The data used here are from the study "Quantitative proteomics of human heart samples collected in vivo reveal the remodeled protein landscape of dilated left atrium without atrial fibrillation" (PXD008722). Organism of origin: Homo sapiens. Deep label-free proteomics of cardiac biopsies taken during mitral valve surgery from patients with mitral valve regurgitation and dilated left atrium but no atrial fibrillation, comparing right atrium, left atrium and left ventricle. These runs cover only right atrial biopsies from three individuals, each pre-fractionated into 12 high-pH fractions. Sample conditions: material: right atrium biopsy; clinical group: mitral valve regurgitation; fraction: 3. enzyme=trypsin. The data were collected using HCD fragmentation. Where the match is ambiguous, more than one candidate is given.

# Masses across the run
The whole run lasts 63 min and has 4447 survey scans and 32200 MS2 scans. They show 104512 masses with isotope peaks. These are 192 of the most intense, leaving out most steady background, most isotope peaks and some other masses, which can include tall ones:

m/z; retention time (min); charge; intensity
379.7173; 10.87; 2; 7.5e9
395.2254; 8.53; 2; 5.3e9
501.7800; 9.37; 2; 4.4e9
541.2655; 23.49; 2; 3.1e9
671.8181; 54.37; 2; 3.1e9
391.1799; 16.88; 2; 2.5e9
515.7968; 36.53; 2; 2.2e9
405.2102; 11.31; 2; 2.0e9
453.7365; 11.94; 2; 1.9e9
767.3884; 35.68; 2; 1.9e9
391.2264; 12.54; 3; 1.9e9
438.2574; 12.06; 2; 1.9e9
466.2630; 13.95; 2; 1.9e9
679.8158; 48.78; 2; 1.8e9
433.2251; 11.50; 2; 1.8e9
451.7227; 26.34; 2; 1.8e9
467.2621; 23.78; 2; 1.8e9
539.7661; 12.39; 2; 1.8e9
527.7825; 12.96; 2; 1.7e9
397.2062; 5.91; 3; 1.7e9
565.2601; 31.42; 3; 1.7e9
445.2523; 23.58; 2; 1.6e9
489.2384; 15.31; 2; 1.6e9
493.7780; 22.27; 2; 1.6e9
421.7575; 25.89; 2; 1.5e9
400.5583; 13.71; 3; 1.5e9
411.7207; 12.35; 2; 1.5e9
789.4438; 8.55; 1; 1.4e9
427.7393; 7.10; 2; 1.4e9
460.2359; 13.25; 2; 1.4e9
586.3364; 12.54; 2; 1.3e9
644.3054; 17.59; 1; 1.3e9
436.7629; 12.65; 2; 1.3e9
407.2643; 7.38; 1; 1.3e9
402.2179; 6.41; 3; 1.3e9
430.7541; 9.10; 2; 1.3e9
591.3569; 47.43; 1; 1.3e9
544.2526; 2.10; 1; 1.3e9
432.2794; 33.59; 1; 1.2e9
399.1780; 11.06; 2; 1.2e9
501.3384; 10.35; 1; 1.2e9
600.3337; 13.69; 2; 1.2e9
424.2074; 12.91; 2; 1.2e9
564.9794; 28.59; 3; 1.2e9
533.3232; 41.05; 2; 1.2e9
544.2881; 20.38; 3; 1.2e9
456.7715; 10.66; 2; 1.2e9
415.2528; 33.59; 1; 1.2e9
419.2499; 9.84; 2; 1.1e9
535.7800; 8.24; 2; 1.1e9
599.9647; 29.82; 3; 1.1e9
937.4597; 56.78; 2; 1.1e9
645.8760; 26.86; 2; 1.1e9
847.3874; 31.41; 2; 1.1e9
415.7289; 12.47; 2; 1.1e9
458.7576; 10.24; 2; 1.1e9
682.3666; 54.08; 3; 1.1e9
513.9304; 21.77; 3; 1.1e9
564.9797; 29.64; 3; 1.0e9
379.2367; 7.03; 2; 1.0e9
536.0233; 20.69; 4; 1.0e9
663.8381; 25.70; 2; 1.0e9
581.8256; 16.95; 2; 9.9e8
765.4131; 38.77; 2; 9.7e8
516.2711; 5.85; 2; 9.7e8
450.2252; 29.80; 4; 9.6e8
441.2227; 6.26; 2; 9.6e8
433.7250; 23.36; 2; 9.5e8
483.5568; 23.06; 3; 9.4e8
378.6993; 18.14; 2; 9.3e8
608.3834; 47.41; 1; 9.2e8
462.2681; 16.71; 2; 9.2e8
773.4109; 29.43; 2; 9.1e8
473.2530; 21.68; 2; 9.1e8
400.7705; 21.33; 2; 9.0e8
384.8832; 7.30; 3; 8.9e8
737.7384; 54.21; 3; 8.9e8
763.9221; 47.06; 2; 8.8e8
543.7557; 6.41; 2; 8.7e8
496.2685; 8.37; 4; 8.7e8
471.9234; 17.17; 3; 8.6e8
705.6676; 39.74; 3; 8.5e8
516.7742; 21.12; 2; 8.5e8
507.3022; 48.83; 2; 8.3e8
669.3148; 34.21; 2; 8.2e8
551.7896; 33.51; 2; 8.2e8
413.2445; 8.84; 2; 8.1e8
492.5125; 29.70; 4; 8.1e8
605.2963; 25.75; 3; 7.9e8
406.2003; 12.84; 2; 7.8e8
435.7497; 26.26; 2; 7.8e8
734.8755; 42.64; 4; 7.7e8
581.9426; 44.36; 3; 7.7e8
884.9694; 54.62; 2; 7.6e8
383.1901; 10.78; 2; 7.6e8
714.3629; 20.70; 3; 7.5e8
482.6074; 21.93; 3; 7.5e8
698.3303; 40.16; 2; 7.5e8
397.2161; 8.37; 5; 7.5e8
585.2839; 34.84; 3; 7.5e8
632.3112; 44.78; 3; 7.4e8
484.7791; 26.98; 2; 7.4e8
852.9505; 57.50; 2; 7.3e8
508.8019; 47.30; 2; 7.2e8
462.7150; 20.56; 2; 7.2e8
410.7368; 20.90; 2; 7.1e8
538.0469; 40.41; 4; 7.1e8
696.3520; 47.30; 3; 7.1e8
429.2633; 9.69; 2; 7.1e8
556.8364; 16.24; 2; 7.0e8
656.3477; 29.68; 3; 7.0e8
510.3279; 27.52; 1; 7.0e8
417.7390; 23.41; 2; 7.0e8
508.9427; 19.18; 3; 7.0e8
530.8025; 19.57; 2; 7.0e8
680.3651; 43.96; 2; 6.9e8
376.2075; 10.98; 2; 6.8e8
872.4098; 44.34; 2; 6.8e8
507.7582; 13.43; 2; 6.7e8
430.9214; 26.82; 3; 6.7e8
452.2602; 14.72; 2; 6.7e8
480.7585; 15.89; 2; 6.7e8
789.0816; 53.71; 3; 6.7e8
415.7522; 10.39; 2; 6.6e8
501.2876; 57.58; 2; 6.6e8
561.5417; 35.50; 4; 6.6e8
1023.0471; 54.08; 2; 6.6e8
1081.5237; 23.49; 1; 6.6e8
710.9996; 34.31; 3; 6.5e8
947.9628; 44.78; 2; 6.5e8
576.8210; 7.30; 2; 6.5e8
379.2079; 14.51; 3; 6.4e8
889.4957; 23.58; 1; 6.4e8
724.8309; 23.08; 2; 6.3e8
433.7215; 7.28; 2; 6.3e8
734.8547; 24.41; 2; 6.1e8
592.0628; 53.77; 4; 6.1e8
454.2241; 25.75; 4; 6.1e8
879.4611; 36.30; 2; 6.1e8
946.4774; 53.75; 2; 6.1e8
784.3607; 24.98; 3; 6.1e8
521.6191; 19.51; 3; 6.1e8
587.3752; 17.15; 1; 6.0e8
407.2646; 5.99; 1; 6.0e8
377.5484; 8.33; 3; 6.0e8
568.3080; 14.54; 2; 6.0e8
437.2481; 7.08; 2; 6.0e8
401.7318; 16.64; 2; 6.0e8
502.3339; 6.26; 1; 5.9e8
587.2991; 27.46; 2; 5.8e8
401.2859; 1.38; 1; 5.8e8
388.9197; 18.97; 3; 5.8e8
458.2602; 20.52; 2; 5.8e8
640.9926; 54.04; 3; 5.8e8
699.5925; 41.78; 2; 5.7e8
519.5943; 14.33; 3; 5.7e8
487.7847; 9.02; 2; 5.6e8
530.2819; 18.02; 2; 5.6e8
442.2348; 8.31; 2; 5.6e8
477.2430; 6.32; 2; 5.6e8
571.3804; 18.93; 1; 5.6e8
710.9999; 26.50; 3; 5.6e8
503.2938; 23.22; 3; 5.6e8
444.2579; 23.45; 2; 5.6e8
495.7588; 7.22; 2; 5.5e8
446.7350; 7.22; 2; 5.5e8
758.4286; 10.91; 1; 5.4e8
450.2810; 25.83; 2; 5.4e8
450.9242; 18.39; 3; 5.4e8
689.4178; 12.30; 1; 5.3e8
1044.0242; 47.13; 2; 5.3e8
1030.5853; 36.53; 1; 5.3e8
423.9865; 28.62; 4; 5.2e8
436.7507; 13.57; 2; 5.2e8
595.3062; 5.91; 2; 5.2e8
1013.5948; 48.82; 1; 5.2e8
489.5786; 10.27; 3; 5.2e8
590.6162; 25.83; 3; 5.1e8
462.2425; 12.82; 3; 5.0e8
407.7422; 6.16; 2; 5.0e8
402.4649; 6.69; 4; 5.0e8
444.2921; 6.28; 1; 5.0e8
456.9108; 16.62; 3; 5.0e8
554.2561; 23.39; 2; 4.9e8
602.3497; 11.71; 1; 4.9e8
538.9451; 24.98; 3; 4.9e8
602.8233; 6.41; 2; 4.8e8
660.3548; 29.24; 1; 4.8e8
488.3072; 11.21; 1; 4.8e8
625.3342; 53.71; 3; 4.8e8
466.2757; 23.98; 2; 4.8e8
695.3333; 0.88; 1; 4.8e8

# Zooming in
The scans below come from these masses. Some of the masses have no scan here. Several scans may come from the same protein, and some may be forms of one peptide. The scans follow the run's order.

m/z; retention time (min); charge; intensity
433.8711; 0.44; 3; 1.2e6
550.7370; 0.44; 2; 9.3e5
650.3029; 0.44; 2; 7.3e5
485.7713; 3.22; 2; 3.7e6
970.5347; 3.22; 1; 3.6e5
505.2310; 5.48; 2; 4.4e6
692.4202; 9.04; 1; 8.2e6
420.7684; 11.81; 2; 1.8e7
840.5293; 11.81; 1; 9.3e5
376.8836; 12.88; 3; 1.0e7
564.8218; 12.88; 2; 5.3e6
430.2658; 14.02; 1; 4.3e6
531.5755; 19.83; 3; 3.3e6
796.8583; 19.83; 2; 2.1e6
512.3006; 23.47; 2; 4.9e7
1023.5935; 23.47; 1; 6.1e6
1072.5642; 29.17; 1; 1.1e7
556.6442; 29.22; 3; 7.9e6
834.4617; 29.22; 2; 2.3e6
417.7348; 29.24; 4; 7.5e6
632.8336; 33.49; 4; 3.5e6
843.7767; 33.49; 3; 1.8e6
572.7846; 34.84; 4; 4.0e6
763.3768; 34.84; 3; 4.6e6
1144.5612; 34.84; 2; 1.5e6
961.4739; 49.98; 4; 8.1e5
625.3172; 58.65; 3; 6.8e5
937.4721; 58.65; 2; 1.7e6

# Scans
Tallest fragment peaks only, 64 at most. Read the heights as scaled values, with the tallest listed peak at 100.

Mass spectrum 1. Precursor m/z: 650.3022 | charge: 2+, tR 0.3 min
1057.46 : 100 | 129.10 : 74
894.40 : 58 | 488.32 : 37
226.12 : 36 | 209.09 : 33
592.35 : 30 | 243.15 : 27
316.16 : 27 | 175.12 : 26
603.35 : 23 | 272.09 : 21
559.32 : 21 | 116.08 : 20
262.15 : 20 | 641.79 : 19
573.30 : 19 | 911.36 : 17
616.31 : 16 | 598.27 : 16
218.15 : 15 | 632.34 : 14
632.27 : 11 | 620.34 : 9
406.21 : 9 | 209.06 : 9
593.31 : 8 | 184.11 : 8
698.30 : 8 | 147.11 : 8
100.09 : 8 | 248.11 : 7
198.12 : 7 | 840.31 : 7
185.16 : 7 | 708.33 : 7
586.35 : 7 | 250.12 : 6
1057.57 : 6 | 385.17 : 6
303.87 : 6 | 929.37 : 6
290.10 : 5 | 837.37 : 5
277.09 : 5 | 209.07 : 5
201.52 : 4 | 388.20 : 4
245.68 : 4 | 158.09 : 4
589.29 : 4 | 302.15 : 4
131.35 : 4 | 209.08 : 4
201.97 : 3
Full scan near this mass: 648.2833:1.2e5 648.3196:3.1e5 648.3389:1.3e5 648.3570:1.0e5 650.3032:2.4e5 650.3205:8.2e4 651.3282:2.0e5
Peptide: NKYGEDSC(cam)KAK (high)
Fragment annotation:
147.11 y1
218.15 y2
593.31 y5
708.33 y6
837.37 y7
894.40 y8
1057.46 y9
243.15 b2
406.21 b3
129.10 y1-H2O
226.12 b2-NH3
388.20 b3-H2O
641.79 precursor-NH3++

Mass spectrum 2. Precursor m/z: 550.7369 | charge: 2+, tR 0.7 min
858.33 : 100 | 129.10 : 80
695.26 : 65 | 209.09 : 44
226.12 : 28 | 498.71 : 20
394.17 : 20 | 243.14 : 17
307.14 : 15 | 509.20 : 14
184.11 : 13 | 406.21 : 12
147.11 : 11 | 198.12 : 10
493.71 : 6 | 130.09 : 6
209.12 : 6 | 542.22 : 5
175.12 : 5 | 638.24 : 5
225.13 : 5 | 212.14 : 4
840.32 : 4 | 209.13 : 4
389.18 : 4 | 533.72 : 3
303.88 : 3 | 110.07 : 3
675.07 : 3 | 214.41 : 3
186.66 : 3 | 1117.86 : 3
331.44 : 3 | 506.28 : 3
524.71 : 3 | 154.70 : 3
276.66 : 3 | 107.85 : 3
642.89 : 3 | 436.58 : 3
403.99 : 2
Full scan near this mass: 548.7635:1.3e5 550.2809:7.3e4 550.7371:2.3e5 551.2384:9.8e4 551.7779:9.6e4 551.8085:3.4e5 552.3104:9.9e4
Compared with scan 1, this peptide measures about 199.13 Da lighter. Shared peaks include that scan's b2, b3 and y1. Shifted by that mass: that scan's y5 to 394.17 (y3 here), y6 to 509.20 (y4 here), y7 to 638.24 (y5 here), y8 to 695.26 (y6 here), y9 to 858.33 (y7 here).
Peptide: NKYGEDSC(cam)K (high)
Fragment annotation:
147.11 y1
307.14 y2
394.17 y3
509.20 y4
638.24 y5
695.26 y6
858.33 y7
493.71 y8++
243.14 b2
406.21 b3
129.10 y1-H2O
130.09 y1-NH3
840.32 y7-H2O
225.13 b2-H2O
226.12 b2-NH3
389.18 b3-NH3
542.22 precursor-NH3++

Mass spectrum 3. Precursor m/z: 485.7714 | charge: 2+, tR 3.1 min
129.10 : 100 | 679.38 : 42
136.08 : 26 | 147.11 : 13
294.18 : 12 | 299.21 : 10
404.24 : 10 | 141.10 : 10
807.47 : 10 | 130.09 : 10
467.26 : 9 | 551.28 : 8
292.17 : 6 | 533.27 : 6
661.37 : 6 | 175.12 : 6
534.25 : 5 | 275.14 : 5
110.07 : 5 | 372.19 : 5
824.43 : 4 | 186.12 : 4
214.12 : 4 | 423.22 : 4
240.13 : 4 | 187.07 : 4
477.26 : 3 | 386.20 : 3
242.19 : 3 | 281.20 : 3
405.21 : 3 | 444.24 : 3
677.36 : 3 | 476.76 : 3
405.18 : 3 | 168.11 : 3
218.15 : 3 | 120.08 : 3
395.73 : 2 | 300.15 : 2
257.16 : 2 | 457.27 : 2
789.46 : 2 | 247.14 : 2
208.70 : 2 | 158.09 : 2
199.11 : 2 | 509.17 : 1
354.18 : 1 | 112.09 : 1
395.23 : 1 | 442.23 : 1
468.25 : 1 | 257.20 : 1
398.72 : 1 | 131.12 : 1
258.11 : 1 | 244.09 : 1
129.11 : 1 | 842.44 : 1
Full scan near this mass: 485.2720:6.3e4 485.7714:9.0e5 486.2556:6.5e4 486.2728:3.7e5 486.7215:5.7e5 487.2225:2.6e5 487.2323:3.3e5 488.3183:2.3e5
Peptide: YKKQEFK (high)
Fragment annotation:
147.11 y1
294.18 y2
423.22 y3
551.28 y4
679.38 y5
807.47 y6
404.24 y6++
292.17 b2
677.36 b5
824.43 b6
129.10 y1-H2O
130.09 y1-NH3
405.21 y3-H2O
533.27 y4-H2O
534.25 y4-NH3
661.37 y5-H2O
789.46 y6-H2O
395.23 y6-H2O++
395.73 y6-NH3++
275.14 b2-NH3
476.76 precursor-H2O++
477.26 precursor-NH3++
257.16 KQ internal
257.20 KK internal
258.11 QE internal
386.20 KQE internal
405.18 QEF internal
120.08 imm(F)
136.08 imm(Y)

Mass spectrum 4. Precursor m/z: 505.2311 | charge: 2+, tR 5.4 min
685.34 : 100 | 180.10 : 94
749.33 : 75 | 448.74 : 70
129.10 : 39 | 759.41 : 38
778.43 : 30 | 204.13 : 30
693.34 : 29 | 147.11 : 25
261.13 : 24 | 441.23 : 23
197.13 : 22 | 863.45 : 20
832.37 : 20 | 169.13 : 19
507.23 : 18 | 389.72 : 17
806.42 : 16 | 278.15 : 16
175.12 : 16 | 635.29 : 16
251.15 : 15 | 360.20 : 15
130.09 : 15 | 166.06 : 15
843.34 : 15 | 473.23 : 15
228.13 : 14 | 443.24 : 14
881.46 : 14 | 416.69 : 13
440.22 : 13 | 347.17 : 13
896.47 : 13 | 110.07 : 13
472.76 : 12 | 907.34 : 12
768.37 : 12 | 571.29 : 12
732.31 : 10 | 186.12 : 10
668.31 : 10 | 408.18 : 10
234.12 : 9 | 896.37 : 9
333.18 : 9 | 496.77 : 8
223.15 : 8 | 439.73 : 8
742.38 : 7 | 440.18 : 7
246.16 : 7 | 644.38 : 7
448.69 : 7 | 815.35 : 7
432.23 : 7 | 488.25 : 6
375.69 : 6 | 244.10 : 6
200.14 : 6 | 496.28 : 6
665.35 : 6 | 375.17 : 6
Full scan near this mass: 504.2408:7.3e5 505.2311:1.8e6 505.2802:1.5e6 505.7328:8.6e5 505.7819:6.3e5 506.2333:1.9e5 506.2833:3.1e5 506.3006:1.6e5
Peptide: LM(ox)NQM(ox)NAR (high)
Fragment annotation:
175.12 y1
246.16 y2
360.20 y3
507.23 y4
635.29 y5
749.33 y6
896.37 y7
448.69 y7++
261.13 b2
375.17 b3
443.24 y4-CH4SO
571.29 y5-CH4SO
685.34 y6-CH4SO
732.31 y6-NH3
832.37 y7-CH4SO
416.69 y7-CH4SO++
440.18 y7-NH3++
197.13 b2-CH4SO
347.17 a3
473.23 precursor-CH4SO++
Further peaks fit a co-eluting peptide: IHDRGNIGK, 2+, precursor 505.28. Ions: y1 147.11, y2 204.13, b2 251.15, y6 644.38, b6 693.34, y7 759.41, b7 806.42, b8 863.45, y8 896.47

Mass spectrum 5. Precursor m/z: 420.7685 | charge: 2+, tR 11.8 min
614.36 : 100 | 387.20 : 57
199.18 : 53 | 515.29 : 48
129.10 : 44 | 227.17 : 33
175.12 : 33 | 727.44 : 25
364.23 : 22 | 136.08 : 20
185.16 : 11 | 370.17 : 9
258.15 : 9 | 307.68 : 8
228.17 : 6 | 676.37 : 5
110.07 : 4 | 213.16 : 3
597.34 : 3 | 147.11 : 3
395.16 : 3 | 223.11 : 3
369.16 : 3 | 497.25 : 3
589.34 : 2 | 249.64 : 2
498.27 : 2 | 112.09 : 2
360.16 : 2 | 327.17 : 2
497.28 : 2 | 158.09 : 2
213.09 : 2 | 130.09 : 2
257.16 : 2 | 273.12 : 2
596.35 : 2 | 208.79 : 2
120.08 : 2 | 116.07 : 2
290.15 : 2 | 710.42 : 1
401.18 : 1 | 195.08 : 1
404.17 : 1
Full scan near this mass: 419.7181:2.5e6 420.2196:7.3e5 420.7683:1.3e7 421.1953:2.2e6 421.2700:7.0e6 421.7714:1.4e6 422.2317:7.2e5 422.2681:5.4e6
Peptide: ILVKPDR (high)
Fragment annotation:
175.12 y1
290.15 y2
387.20 y3
515.29 y4
258.15 y4++
614.36 y5
307.68 y5++
727.44 y6
364.23 y6++
227.17 b2
158.09 y1-NH3
273.12 y2-NH3
370.17 y3-NH3
497.28 y4-H2O
498.27 y4-NH3
249.64 y4-NH3++
596.35 y5-H2O
597.34 y5-NH3
710.42 y6-NH3
199.18 a2
185.16 LV-CO internal
213.09 PD internal
213.16 LV internal
228.17 VK internal
112.09 imm(R-NH3)

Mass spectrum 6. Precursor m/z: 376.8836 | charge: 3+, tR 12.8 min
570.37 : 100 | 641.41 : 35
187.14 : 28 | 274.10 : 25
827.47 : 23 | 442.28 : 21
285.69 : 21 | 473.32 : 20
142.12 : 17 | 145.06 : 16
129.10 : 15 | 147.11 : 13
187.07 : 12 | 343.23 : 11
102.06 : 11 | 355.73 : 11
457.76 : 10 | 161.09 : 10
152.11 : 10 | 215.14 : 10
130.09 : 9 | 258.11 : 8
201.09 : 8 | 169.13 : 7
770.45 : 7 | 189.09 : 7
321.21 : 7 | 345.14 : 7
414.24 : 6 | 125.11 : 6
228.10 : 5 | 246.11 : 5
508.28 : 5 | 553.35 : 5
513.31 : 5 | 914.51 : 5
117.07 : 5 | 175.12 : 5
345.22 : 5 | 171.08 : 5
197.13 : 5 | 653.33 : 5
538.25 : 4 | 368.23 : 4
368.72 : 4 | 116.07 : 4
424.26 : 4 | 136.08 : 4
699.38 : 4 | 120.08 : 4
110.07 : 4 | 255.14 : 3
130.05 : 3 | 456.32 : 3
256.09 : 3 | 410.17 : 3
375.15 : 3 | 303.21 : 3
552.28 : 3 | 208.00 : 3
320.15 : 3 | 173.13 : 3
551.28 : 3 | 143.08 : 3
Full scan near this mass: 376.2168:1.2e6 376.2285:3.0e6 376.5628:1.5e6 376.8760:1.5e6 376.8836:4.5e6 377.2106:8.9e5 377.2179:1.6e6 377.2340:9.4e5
Peptide: LTSGEAPGIRK (high)
Fragment annotation:
147.11 y1
303.21 y2
473.32 y4
570.37 y5
285.69 y5++
641.41 y6
321.21 y6++
770.45 y7
827.47 y8
414.24 y8++
914.51 y9
457.76 y9++
508.28 y10++
215.14 b2
129.10 y1-H2O
130.09 y1-NH3
553.35 y5-NH3
197.13 b2-H2O
187.14 a2
117.07 SG-CO internal
145.06 SG internal
161.09 TS-CO internal
171.08 TS-H2O internal
187.07 GE internal
189.09 TS internal
201.09 EA internal
228.10 TSG-H2O internal
246.11 TSG internal
256.09 SGE-H2O internal
258.11 GEA internal
274.10 SGE internal
345.14 SGEA internal
375.15 TSGE internal
424.26 PGIR internal
102.06 imm(E)

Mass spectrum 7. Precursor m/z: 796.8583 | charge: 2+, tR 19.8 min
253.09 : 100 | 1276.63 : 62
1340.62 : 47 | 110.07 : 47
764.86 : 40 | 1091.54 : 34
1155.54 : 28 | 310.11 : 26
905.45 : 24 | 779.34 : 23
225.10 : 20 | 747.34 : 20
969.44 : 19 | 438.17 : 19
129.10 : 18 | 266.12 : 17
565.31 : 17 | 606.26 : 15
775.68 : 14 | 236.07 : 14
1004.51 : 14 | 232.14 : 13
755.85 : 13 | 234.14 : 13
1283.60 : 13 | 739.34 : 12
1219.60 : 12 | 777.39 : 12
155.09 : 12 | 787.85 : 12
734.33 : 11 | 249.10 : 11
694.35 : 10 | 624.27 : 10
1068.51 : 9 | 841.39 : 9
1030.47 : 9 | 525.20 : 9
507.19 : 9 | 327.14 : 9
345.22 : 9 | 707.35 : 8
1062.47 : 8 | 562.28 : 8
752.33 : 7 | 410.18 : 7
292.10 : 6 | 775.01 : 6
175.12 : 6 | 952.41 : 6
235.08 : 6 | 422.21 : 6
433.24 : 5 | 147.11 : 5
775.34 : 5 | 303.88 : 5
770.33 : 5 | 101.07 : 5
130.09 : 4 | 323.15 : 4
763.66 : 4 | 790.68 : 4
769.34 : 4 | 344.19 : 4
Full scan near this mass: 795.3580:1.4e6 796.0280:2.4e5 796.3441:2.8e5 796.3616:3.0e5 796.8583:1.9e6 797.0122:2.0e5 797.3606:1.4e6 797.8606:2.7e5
Peptide: DHGQSVQM(ox)EGYLGR (high)
Fragment annotation:
175.12 y1
232.14 y2
345.22 y3
565.31 y5
694.35 y6
841.39 y7
969.44 y8
1068.51 y9
1155.54 y10
1283.60 y11
1340.62 y12
739.34 y13++
253.09 b2
310.11 b3
438.17 b4
525.20 b5
624.27 b6
752.33 b7
777.39 y7-CH4SO
905.45 y8-CH4SO
952.41 y8-NH3
1004.51 y9-CH4SO
1091.54 y10-CH4SO
1219.60 y11-CH4SO
1276.63 y12-CH4SO
707.35 y13-CH4SO++
235.08 b2-H2O
292.10 b3-H2O
507.19 b5-H2O
606.26 b6-H2O
225.10 a2
410.18 a4
764.86 precursor-CH4SO++
787.85 precursor-H2O++
323.15 HGQ internal
101.07 imm(Q)
110.07 imm(H)

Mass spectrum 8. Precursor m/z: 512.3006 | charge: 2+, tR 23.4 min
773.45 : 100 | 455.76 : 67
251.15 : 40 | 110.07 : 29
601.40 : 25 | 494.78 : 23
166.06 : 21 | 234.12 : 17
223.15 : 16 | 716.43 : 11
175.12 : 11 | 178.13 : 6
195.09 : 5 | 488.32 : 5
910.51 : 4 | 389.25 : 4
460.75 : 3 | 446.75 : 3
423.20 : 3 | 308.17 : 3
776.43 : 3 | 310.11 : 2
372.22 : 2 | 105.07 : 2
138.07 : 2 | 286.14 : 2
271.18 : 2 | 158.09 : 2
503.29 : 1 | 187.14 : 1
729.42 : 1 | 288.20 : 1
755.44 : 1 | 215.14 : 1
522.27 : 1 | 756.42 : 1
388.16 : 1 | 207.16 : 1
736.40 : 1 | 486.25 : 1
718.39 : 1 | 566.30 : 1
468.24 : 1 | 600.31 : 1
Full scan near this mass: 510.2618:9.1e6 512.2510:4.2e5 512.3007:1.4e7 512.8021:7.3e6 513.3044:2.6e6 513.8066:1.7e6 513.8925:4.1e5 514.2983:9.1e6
Peptide: LHGDLVTIR (high)
Fragment annotation:
175.12 y1
288.20 y2
389.25 y3
488.32 y4
601.40 y5
716.43 y6
773.45 y7
910.51 y8
455.76 y8++
251.15 b2
308.17 b3
423.20 b4
736.40 b7
158.09 y1-NH3
271.18 y2-NH3
372.22 y3-NH3
755.44 y7-H2O
756.42 y7-NH3
446.75 y8-H2O++
718.39 b7-H2O
223.15 a2
503.29 precursor-H2O++
187.14 TI-CO internal
195.09 HG internal
215.14 TI internal
286.14 GDL internal
310.11 HGD internal
110.07 imm(H)

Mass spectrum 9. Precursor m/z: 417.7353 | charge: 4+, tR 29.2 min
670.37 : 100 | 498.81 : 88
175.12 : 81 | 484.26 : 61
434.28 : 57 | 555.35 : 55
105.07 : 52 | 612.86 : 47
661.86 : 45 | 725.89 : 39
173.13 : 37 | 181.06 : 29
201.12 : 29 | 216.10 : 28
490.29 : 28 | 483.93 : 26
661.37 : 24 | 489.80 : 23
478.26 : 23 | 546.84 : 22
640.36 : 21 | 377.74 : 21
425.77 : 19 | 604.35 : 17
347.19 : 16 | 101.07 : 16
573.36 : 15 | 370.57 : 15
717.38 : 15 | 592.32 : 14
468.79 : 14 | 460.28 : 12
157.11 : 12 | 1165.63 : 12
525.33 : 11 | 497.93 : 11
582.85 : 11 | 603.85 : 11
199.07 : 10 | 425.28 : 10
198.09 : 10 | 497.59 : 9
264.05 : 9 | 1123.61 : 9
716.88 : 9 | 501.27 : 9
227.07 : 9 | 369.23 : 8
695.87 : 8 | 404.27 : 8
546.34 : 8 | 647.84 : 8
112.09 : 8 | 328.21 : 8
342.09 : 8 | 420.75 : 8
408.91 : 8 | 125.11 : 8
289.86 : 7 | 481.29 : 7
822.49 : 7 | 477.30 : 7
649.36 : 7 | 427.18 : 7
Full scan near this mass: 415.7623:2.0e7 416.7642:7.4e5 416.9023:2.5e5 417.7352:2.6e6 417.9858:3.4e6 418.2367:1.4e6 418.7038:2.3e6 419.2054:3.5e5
Peptide: LSQDDLEIVRPARR (high)
Fragment annotation:
175.12 y1
328.21 y5++
377.74 y6++
434.28 y7++
289.86 y7+++
498.81 y8++
555.35 y9++
370.57 y9+++
612.86 y10++
408.91 y10+++
670.37 y11++
201.12 b2
157.11 y1-H2O
369.23 y6-NH3++
425.77 y7-NH3++
489.80 y8-H2O++
490.29 y8-NH3++
546.34 y9-H2O++
546.84 y9-NH3++
603.85 y10-H2O++
604.35 y10-NH3++
661.37 y11-H2O++
661.86 y11-NH3++
725.89 y12-NH3++
427.18 b4-NH3
173.13 a2
198.09 SQ-H2O internal
216.10 SQ internal
101.07 imm(Q)
112.09 imm(R-NH3)

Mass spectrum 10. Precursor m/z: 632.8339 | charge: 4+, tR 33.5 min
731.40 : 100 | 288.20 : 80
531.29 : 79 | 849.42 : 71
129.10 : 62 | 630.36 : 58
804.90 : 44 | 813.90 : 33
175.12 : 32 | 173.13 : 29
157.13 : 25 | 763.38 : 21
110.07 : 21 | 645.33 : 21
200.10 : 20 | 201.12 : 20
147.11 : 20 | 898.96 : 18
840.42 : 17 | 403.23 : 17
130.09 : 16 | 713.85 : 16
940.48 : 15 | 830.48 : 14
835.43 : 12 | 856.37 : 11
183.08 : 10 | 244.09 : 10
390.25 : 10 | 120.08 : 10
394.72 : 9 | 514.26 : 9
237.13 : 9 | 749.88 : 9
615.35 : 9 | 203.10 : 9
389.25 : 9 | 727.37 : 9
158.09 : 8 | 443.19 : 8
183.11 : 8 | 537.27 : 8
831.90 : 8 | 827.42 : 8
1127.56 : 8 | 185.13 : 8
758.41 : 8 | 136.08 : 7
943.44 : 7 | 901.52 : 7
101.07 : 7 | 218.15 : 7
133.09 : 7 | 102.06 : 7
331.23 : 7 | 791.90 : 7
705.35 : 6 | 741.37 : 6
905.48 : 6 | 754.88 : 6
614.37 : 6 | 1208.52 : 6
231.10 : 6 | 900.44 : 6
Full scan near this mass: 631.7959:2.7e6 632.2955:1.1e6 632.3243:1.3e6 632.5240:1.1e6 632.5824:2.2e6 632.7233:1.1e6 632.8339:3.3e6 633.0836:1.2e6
Peptide: AQNEKGVSEPRETVTAVTVQDLR at M+1 (high)
Fragment annotation:
175.12 y1
288.20 y2
403.23 y3
531.29 y4
630.36 y5
731.40 y6
901.52 y8
200.10 b2
443.19 b4
727.37 b7
943.44 b9
713.85 b13++
763.38 b14++
813.90 b15++
849.42 b16++
898.96 b17++
158.09 y1-NH3
514.26 y4-NH3
183.08 b2-NH3
754.88 b14-NH3++
804.90 b15-H2O++
840.42 b16-H2O++
940.48 b18-H2O++
173.13 TV-CO internal
183.11 TV-H2O internal
201.12 TV internal
203.10 ET-CO internal
231.10 ET internal
244.09 NE internal
101.07 imm(Q)
102.06 imm(E)

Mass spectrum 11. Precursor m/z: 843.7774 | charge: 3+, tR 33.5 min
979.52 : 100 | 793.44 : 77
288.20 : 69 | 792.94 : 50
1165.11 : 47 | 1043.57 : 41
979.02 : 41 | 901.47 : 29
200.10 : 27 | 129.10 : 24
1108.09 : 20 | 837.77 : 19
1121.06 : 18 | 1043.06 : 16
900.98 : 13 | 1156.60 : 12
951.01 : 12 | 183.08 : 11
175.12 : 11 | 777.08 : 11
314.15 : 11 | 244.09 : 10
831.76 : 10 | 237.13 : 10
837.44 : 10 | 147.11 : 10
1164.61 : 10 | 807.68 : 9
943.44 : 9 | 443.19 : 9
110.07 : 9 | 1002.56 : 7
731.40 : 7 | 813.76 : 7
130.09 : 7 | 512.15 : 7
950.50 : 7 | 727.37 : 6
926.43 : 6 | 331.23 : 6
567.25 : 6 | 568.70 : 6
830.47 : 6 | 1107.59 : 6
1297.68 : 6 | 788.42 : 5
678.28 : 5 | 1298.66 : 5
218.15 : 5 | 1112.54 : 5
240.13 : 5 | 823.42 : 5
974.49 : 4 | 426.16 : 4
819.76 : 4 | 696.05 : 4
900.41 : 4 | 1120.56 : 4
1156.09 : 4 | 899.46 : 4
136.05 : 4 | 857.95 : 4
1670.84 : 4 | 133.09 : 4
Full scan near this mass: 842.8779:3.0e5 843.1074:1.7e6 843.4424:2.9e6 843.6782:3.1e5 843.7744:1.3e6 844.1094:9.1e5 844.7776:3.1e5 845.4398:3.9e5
Peptide: AQNEKGVSEPRETVTAVTVQDLR at M+2 (high)
Fragment annotation:
175.12 y1
288.20 y2
731.40 y6
830.47 y7
1002.56 y9
792.94 y14++
900.98 y16++
950.50 y17++
979.02 y18++
1043.06 y19++
1107.59 y20++
1164.61 y21++
200.10 b2
314.15 b3
443.19 b4
727.37 b7
943.44 b9
1120.56 b21++
1156.09 y21-NH3++
183.08 b2-NH3
426.16 b4-NH3
926.43 b9-NH3
793.44 y14++ iso1
901.47 y16++ iso1
951.01 y17++ iso1
979.52 y18++ iso1
1043.57 y19++ iso1
1108.09 y20++ iso1
1121.06 b21++ iso1
1156.60 y21-NH3++ iso1
1165.11 y21++ iso1

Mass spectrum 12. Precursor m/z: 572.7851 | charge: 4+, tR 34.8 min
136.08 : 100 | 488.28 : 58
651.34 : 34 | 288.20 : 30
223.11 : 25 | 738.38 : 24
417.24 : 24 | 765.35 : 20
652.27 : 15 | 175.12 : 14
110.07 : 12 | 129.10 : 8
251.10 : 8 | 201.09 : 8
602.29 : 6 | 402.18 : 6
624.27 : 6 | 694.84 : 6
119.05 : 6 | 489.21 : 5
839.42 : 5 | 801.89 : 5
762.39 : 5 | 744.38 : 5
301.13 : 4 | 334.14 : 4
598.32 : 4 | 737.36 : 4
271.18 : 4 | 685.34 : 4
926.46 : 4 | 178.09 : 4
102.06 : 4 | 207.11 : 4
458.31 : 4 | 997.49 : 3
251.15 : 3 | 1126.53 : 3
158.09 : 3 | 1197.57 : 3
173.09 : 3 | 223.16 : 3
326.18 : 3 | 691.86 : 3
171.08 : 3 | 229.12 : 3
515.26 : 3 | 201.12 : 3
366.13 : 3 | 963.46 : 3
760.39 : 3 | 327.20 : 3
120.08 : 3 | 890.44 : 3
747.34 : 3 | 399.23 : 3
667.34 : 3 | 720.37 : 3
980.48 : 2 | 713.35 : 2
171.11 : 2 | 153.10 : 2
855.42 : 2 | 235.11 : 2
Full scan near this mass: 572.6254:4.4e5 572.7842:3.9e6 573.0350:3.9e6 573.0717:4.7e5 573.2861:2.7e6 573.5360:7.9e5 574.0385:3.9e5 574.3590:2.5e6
Peptide: YSTYHIPTKAEASTSYAELR (high)
Fragment annotation:
175.12 y1
288.20 y2
417.24 y3
488.28 y4
651.34 y5
326.18 y5++
738.38 y6
839.42 y7
926.46 y8
997.49 y9
1126.53 y10
1197.57 y11
762.39 y14++
251.10 b2
652.27 b5
765.35 b6
963.46 b8
158.09 y1-NH3
271.18 y2-NH3
399.23 y3-H2O
720.37 y6-H2O
334.14 b3-H2O
747.34 b6-H2O
223.11 a2
624.27 a5
737.36 a6
173.09 AE-CO internal
201.09 AE internal
207.11 YA-CO internal
223.16 HI-CO internal
235.11 YA internal
251.15 HI internal
301.13 YH internal
327.20 PTK internal
402.18 TYH internal
489.21 STYH internal
515.26 TYHI internal
598.32 PTKAEA internal
102.06 imm(E)
110.07 imm(H)
136.08 imm(Y)

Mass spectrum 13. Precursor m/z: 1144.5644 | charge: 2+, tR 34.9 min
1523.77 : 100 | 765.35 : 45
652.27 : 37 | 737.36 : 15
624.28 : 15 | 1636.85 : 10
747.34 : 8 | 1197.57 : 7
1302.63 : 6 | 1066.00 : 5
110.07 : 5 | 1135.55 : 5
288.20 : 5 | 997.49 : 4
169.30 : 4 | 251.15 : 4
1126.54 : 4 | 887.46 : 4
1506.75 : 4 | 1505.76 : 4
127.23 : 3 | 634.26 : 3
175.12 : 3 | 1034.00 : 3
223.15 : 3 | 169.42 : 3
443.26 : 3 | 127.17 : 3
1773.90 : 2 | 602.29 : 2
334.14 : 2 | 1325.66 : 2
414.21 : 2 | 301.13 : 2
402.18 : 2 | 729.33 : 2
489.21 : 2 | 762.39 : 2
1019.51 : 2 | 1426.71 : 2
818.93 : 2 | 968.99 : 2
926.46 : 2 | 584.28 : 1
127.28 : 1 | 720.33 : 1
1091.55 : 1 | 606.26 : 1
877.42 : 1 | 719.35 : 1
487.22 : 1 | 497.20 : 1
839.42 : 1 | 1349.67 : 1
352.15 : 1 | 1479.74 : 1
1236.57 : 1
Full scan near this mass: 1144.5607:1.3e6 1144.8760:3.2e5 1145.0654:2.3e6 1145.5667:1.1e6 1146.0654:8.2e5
Same neutral mass as scan 12, at another charge and at about the same time. The peaks in common include scan 12's y1, y2, y7, y8, y9, y10, y11 and y14++.
Peptide: YSTYHIPTKAEASTSYAELR (high)
Fragment annotation:
175.12 y1
288.20 y2
839.42 y7
926.46 y8
997.49 y9
1126.54 y10
1197.57 y11
1325.66 y12
1426.71 y13
1523.77 y14
762.39 y14++
1636.85 y15
818.93 y15++
1773.90 y16
887.46 y16++
968.99 y17++
1019.51 y18++
352.15 b3
652.27 b5
765.35 b6
1091.55 b9
1505.76 y14-H2O
1506.75 y14-NH3
334.14 b3-H2O
497.20 b4-H2O
634.26 b5-H2O
747.34 b6-H2O
624.28 a5
737.36 a6
1135.55 precursor-H2O++
223.15 HI-CO internal
251.15 HI internal
301.13 YH internal
402.18 TYH internal
414.21 YHI internal
489.21 STYH internal
110.07 imm(H)

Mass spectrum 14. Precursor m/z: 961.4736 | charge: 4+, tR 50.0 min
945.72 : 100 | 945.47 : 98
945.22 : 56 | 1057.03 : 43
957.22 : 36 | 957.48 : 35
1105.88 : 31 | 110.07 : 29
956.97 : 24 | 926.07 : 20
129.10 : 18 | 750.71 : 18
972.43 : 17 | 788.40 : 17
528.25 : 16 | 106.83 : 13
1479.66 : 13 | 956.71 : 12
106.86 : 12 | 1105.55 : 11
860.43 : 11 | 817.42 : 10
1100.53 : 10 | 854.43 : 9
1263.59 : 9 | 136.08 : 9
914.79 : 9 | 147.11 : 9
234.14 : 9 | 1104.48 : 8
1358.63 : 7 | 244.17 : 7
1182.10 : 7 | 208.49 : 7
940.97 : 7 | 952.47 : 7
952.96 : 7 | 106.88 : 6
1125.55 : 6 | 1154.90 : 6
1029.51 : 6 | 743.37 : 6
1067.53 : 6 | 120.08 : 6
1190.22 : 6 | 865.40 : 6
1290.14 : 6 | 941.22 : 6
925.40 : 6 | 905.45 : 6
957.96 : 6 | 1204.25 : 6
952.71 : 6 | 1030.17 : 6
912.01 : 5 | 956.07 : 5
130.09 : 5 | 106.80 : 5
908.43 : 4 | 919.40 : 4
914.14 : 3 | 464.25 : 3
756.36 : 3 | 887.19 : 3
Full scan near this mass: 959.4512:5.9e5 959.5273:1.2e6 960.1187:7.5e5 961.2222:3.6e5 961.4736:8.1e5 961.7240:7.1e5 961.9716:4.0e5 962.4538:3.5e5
Peptide: IMAEREDEELLRPVTTTQHLSEYKSELDFM(ox)SK at M+1 (fairly high)
Fragment annotation:
147.11 y1
234.14 y2
528.25 y4
756.36 y6
972.43 y8
1100.53 y9
1263.59 y10
1479.66 y12
865.40 y14++
743.37 b12++
1057.03 b18++
1125.55 b19++
750.71 b19+++
1182.10 b20++
788.40 b20+++
817.42 b21+++
1290.14 b22++
860.43 b22+++
914.79 b23+++
957.48 b24+++
1029.51 b26+++
1105.55 b28+++
129.10 y1-H2O
130.09 y1-NH3
464.25 y4-CH4SO
908.43 y8-CH4SO
945.22 precursor-CH4SO++++
956.71 precursor-H2O++++
956.97 precursor-NH3++++
110.07 imm(H)
120.08 imm(F)
136.08 imm(Y)
945.47 precursor-CH4SO++++ iso1
945.72 precursor-CH4SO++++ iso2
957.22 precursor-NH3++++ iso1
1105.88 b28+++ iso1

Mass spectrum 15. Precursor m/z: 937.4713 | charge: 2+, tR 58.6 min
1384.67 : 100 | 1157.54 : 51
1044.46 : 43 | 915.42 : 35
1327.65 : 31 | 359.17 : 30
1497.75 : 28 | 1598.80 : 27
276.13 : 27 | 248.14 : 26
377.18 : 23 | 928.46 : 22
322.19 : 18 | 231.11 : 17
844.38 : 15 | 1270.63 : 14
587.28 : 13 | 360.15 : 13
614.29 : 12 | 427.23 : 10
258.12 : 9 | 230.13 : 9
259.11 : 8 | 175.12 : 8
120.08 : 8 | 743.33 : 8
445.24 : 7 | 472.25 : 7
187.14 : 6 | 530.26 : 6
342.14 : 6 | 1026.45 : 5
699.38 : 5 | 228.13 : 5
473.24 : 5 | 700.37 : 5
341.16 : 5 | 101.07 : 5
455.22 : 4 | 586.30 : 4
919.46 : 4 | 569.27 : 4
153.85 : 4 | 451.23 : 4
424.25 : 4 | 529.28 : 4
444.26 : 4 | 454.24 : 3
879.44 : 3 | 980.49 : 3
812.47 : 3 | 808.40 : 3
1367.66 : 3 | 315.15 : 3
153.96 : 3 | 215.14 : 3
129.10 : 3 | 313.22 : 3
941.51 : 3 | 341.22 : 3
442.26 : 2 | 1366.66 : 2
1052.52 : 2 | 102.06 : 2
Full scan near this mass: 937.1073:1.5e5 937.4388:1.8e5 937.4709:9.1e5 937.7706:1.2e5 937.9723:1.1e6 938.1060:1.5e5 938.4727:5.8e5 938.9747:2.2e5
Peptide: QFTIGGLLEATEYEFR (high)
Fragment annotation:
175.12 y1
322.19 y2
451.23 y3
614.29 y4
743.33 y5
844.38 y6
915.42 y7
1044.46 y8
1157.54 y9
1270.63 y10
1327.65 y11
1384.67 y12
1497.75 y13
1598.80 y14
276.13 b2
377.18 b3
1026.45 y8-H2O
1366.66 y12-H2O
258.12 b2-H2O
259.11 b2-NH3
359.17 b3-H2O
360.15 b3-NH3
472.25 b4-H2O
473.24 b4-NH3
529.28 b5-H2O
530.26 b5-NH3
586.30 b6-H2O
587.28 b6-NH3
699.38 b7-H2O
700.37 b7-NH3
812.47 b8-H2O
941.51 b9-H2O
101.07 a1
248.14 a2
928.46 precursor-H2O++
187.14 TI-CO internal
215.14 TI internal
228.13 IGG internal
341.22 IGGL internal
102.06 imm(E)
120.08 imm(F)
1367.66 y12-H2O iso1

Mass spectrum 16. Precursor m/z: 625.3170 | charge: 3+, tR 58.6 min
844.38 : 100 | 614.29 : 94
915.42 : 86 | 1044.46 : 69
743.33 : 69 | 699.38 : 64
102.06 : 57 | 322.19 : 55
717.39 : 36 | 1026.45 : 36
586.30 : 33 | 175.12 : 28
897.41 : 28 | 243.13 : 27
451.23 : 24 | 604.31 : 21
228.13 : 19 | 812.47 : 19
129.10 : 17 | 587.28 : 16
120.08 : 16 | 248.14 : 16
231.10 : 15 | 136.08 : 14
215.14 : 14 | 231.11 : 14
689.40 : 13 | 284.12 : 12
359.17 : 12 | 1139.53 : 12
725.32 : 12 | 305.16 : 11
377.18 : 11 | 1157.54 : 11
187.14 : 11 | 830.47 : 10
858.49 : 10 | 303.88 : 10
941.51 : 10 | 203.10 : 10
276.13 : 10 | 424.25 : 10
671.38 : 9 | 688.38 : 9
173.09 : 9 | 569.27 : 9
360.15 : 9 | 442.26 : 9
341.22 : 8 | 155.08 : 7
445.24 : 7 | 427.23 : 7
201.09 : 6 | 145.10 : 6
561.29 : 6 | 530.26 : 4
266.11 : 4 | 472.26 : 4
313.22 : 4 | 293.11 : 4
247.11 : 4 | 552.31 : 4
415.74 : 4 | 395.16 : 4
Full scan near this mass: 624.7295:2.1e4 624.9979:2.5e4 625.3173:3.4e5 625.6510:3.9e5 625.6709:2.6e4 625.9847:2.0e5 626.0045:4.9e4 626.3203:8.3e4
Same neutral mass as scan 15, in a different charge state and at about the same time. Shared peaks include scan 15's y2, y3, y4, y5, y6, y7, y8 and y9.
Peptide: QFTIGGLLEATEYEFR (high)
Fragment annotation:
175.12 y1
322.19 y2
451.23 y3
614.29 y4
743.33 y5
844.38 y6
915.42 y7
1044.46 y8
1157.54 y9
276.13 b2
377.18 b3
604.31 b6
717.39 b7
830.47 b8
305.16 y2-NH3
725.32 y5-H2O
897.41 y7-H2O
1026.45 y8-H2O
1139.53 y9-H2O
359.17 b3-H2O
360.15 b3-NH3
472.26 b4-H2O
530.26 b5-NH3
586.30 b6-H2O
587.28 b6-NH3
699.38 b7-H2O
812.47 b8-H2O
941.51 b9-H2O
248.14 a2
689.40 a7
145.10 AT-CO internal
155.08 AT-H2O internal
173.09 AT internal
187.14 TI-CO internal
201.09 EA internal
203.10 TE-CO internal
215.14 TI internal
228.13 IGG internal
231.10 TE internal
243.13 LE internal
293.11 EY internal
341.22 IGGL internal
102.06 imm(E)
120.08 imm(F)
136.08 imm(Y)

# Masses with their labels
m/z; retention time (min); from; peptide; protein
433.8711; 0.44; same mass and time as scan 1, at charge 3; NKYGEDSC(cam)KAK; TTN
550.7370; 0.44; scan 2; NKYGEDSC(cam)K; TTN
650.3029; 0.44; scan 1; NKYGEDSC(cam)KAK; TTN
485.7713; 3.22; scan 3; YKKQEFK; TTN
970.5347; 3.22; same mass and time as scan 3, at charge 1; YKKQEFK; TTN
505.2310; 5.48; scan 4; LM(ox)NQM(ox)NAR; HSDL2
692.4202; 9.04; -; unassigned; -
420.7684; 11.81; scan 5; ILVKPDR; MRPL11
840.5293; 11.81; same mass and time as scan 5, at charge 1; ILVKPDR; MRPL11
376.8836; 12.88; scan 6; LTSGEAPGIRK; TTN
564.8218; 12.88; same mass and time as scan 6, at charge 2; LTSGEAPGIRK; TTN
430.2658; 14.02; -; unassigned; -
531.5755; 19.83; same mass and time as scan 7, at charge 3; DHGQSVQM(ox)EGYLGR; SPTB
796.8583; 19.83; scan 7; DHGQSVQM(ox)EGYLGR; SPTB
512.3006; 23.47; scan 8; LHGDLVTIR; TTN
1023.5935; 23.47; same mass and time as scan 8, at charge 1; LHGDLVTIR; TTN
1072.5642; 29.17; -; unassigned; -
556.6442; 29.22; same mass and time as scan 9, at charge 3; LSQDDLEIVRPARR; TTN
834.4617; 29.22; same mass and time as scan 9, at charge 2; LSQDDLEIVRPARR; TTN
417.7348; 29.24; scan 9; LSQDDLEIVRPARR; TTN
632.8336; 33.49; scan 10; AQNEKGVSEPRETVTAVTVQDLR at M+1; TTN
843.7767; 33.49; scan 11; AQNEKGVSEPRETVTAVTVQDLR at M+2; TTN
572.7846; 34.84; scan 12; YSTYHIPTKAEASTSYAELR; TTN
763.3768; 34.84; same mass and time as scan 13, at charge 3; YSTYHIPTKAEASTSYAELR; TTN
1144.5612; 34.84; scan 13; YSTYHIPTKAEASTSYAELR; TTN
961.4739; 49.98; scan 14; IMAEREDEELLRPVTTTQHLSEYKSELDFM(ox)SK at M+1; TTN
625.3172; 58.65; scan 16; QFTIGGLLEATEYEFR; TTN
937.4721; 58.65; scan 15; QFTIGGLLEATEYEFR; TTN

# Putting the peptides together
- Scans 1, 2, 3, 6, 8, 9, 10, 11, 12, 13, 14, 15 and 16: 10 peptides of Titin (TTN, Q8WZ42). These scans cover residues 29979-29987, 30638-30660, 31416-31431, 31454-31464, 32696-32706, 32817-32823, 32983-32996, 33087-33106 and 33123-33154 of its 34350 residues.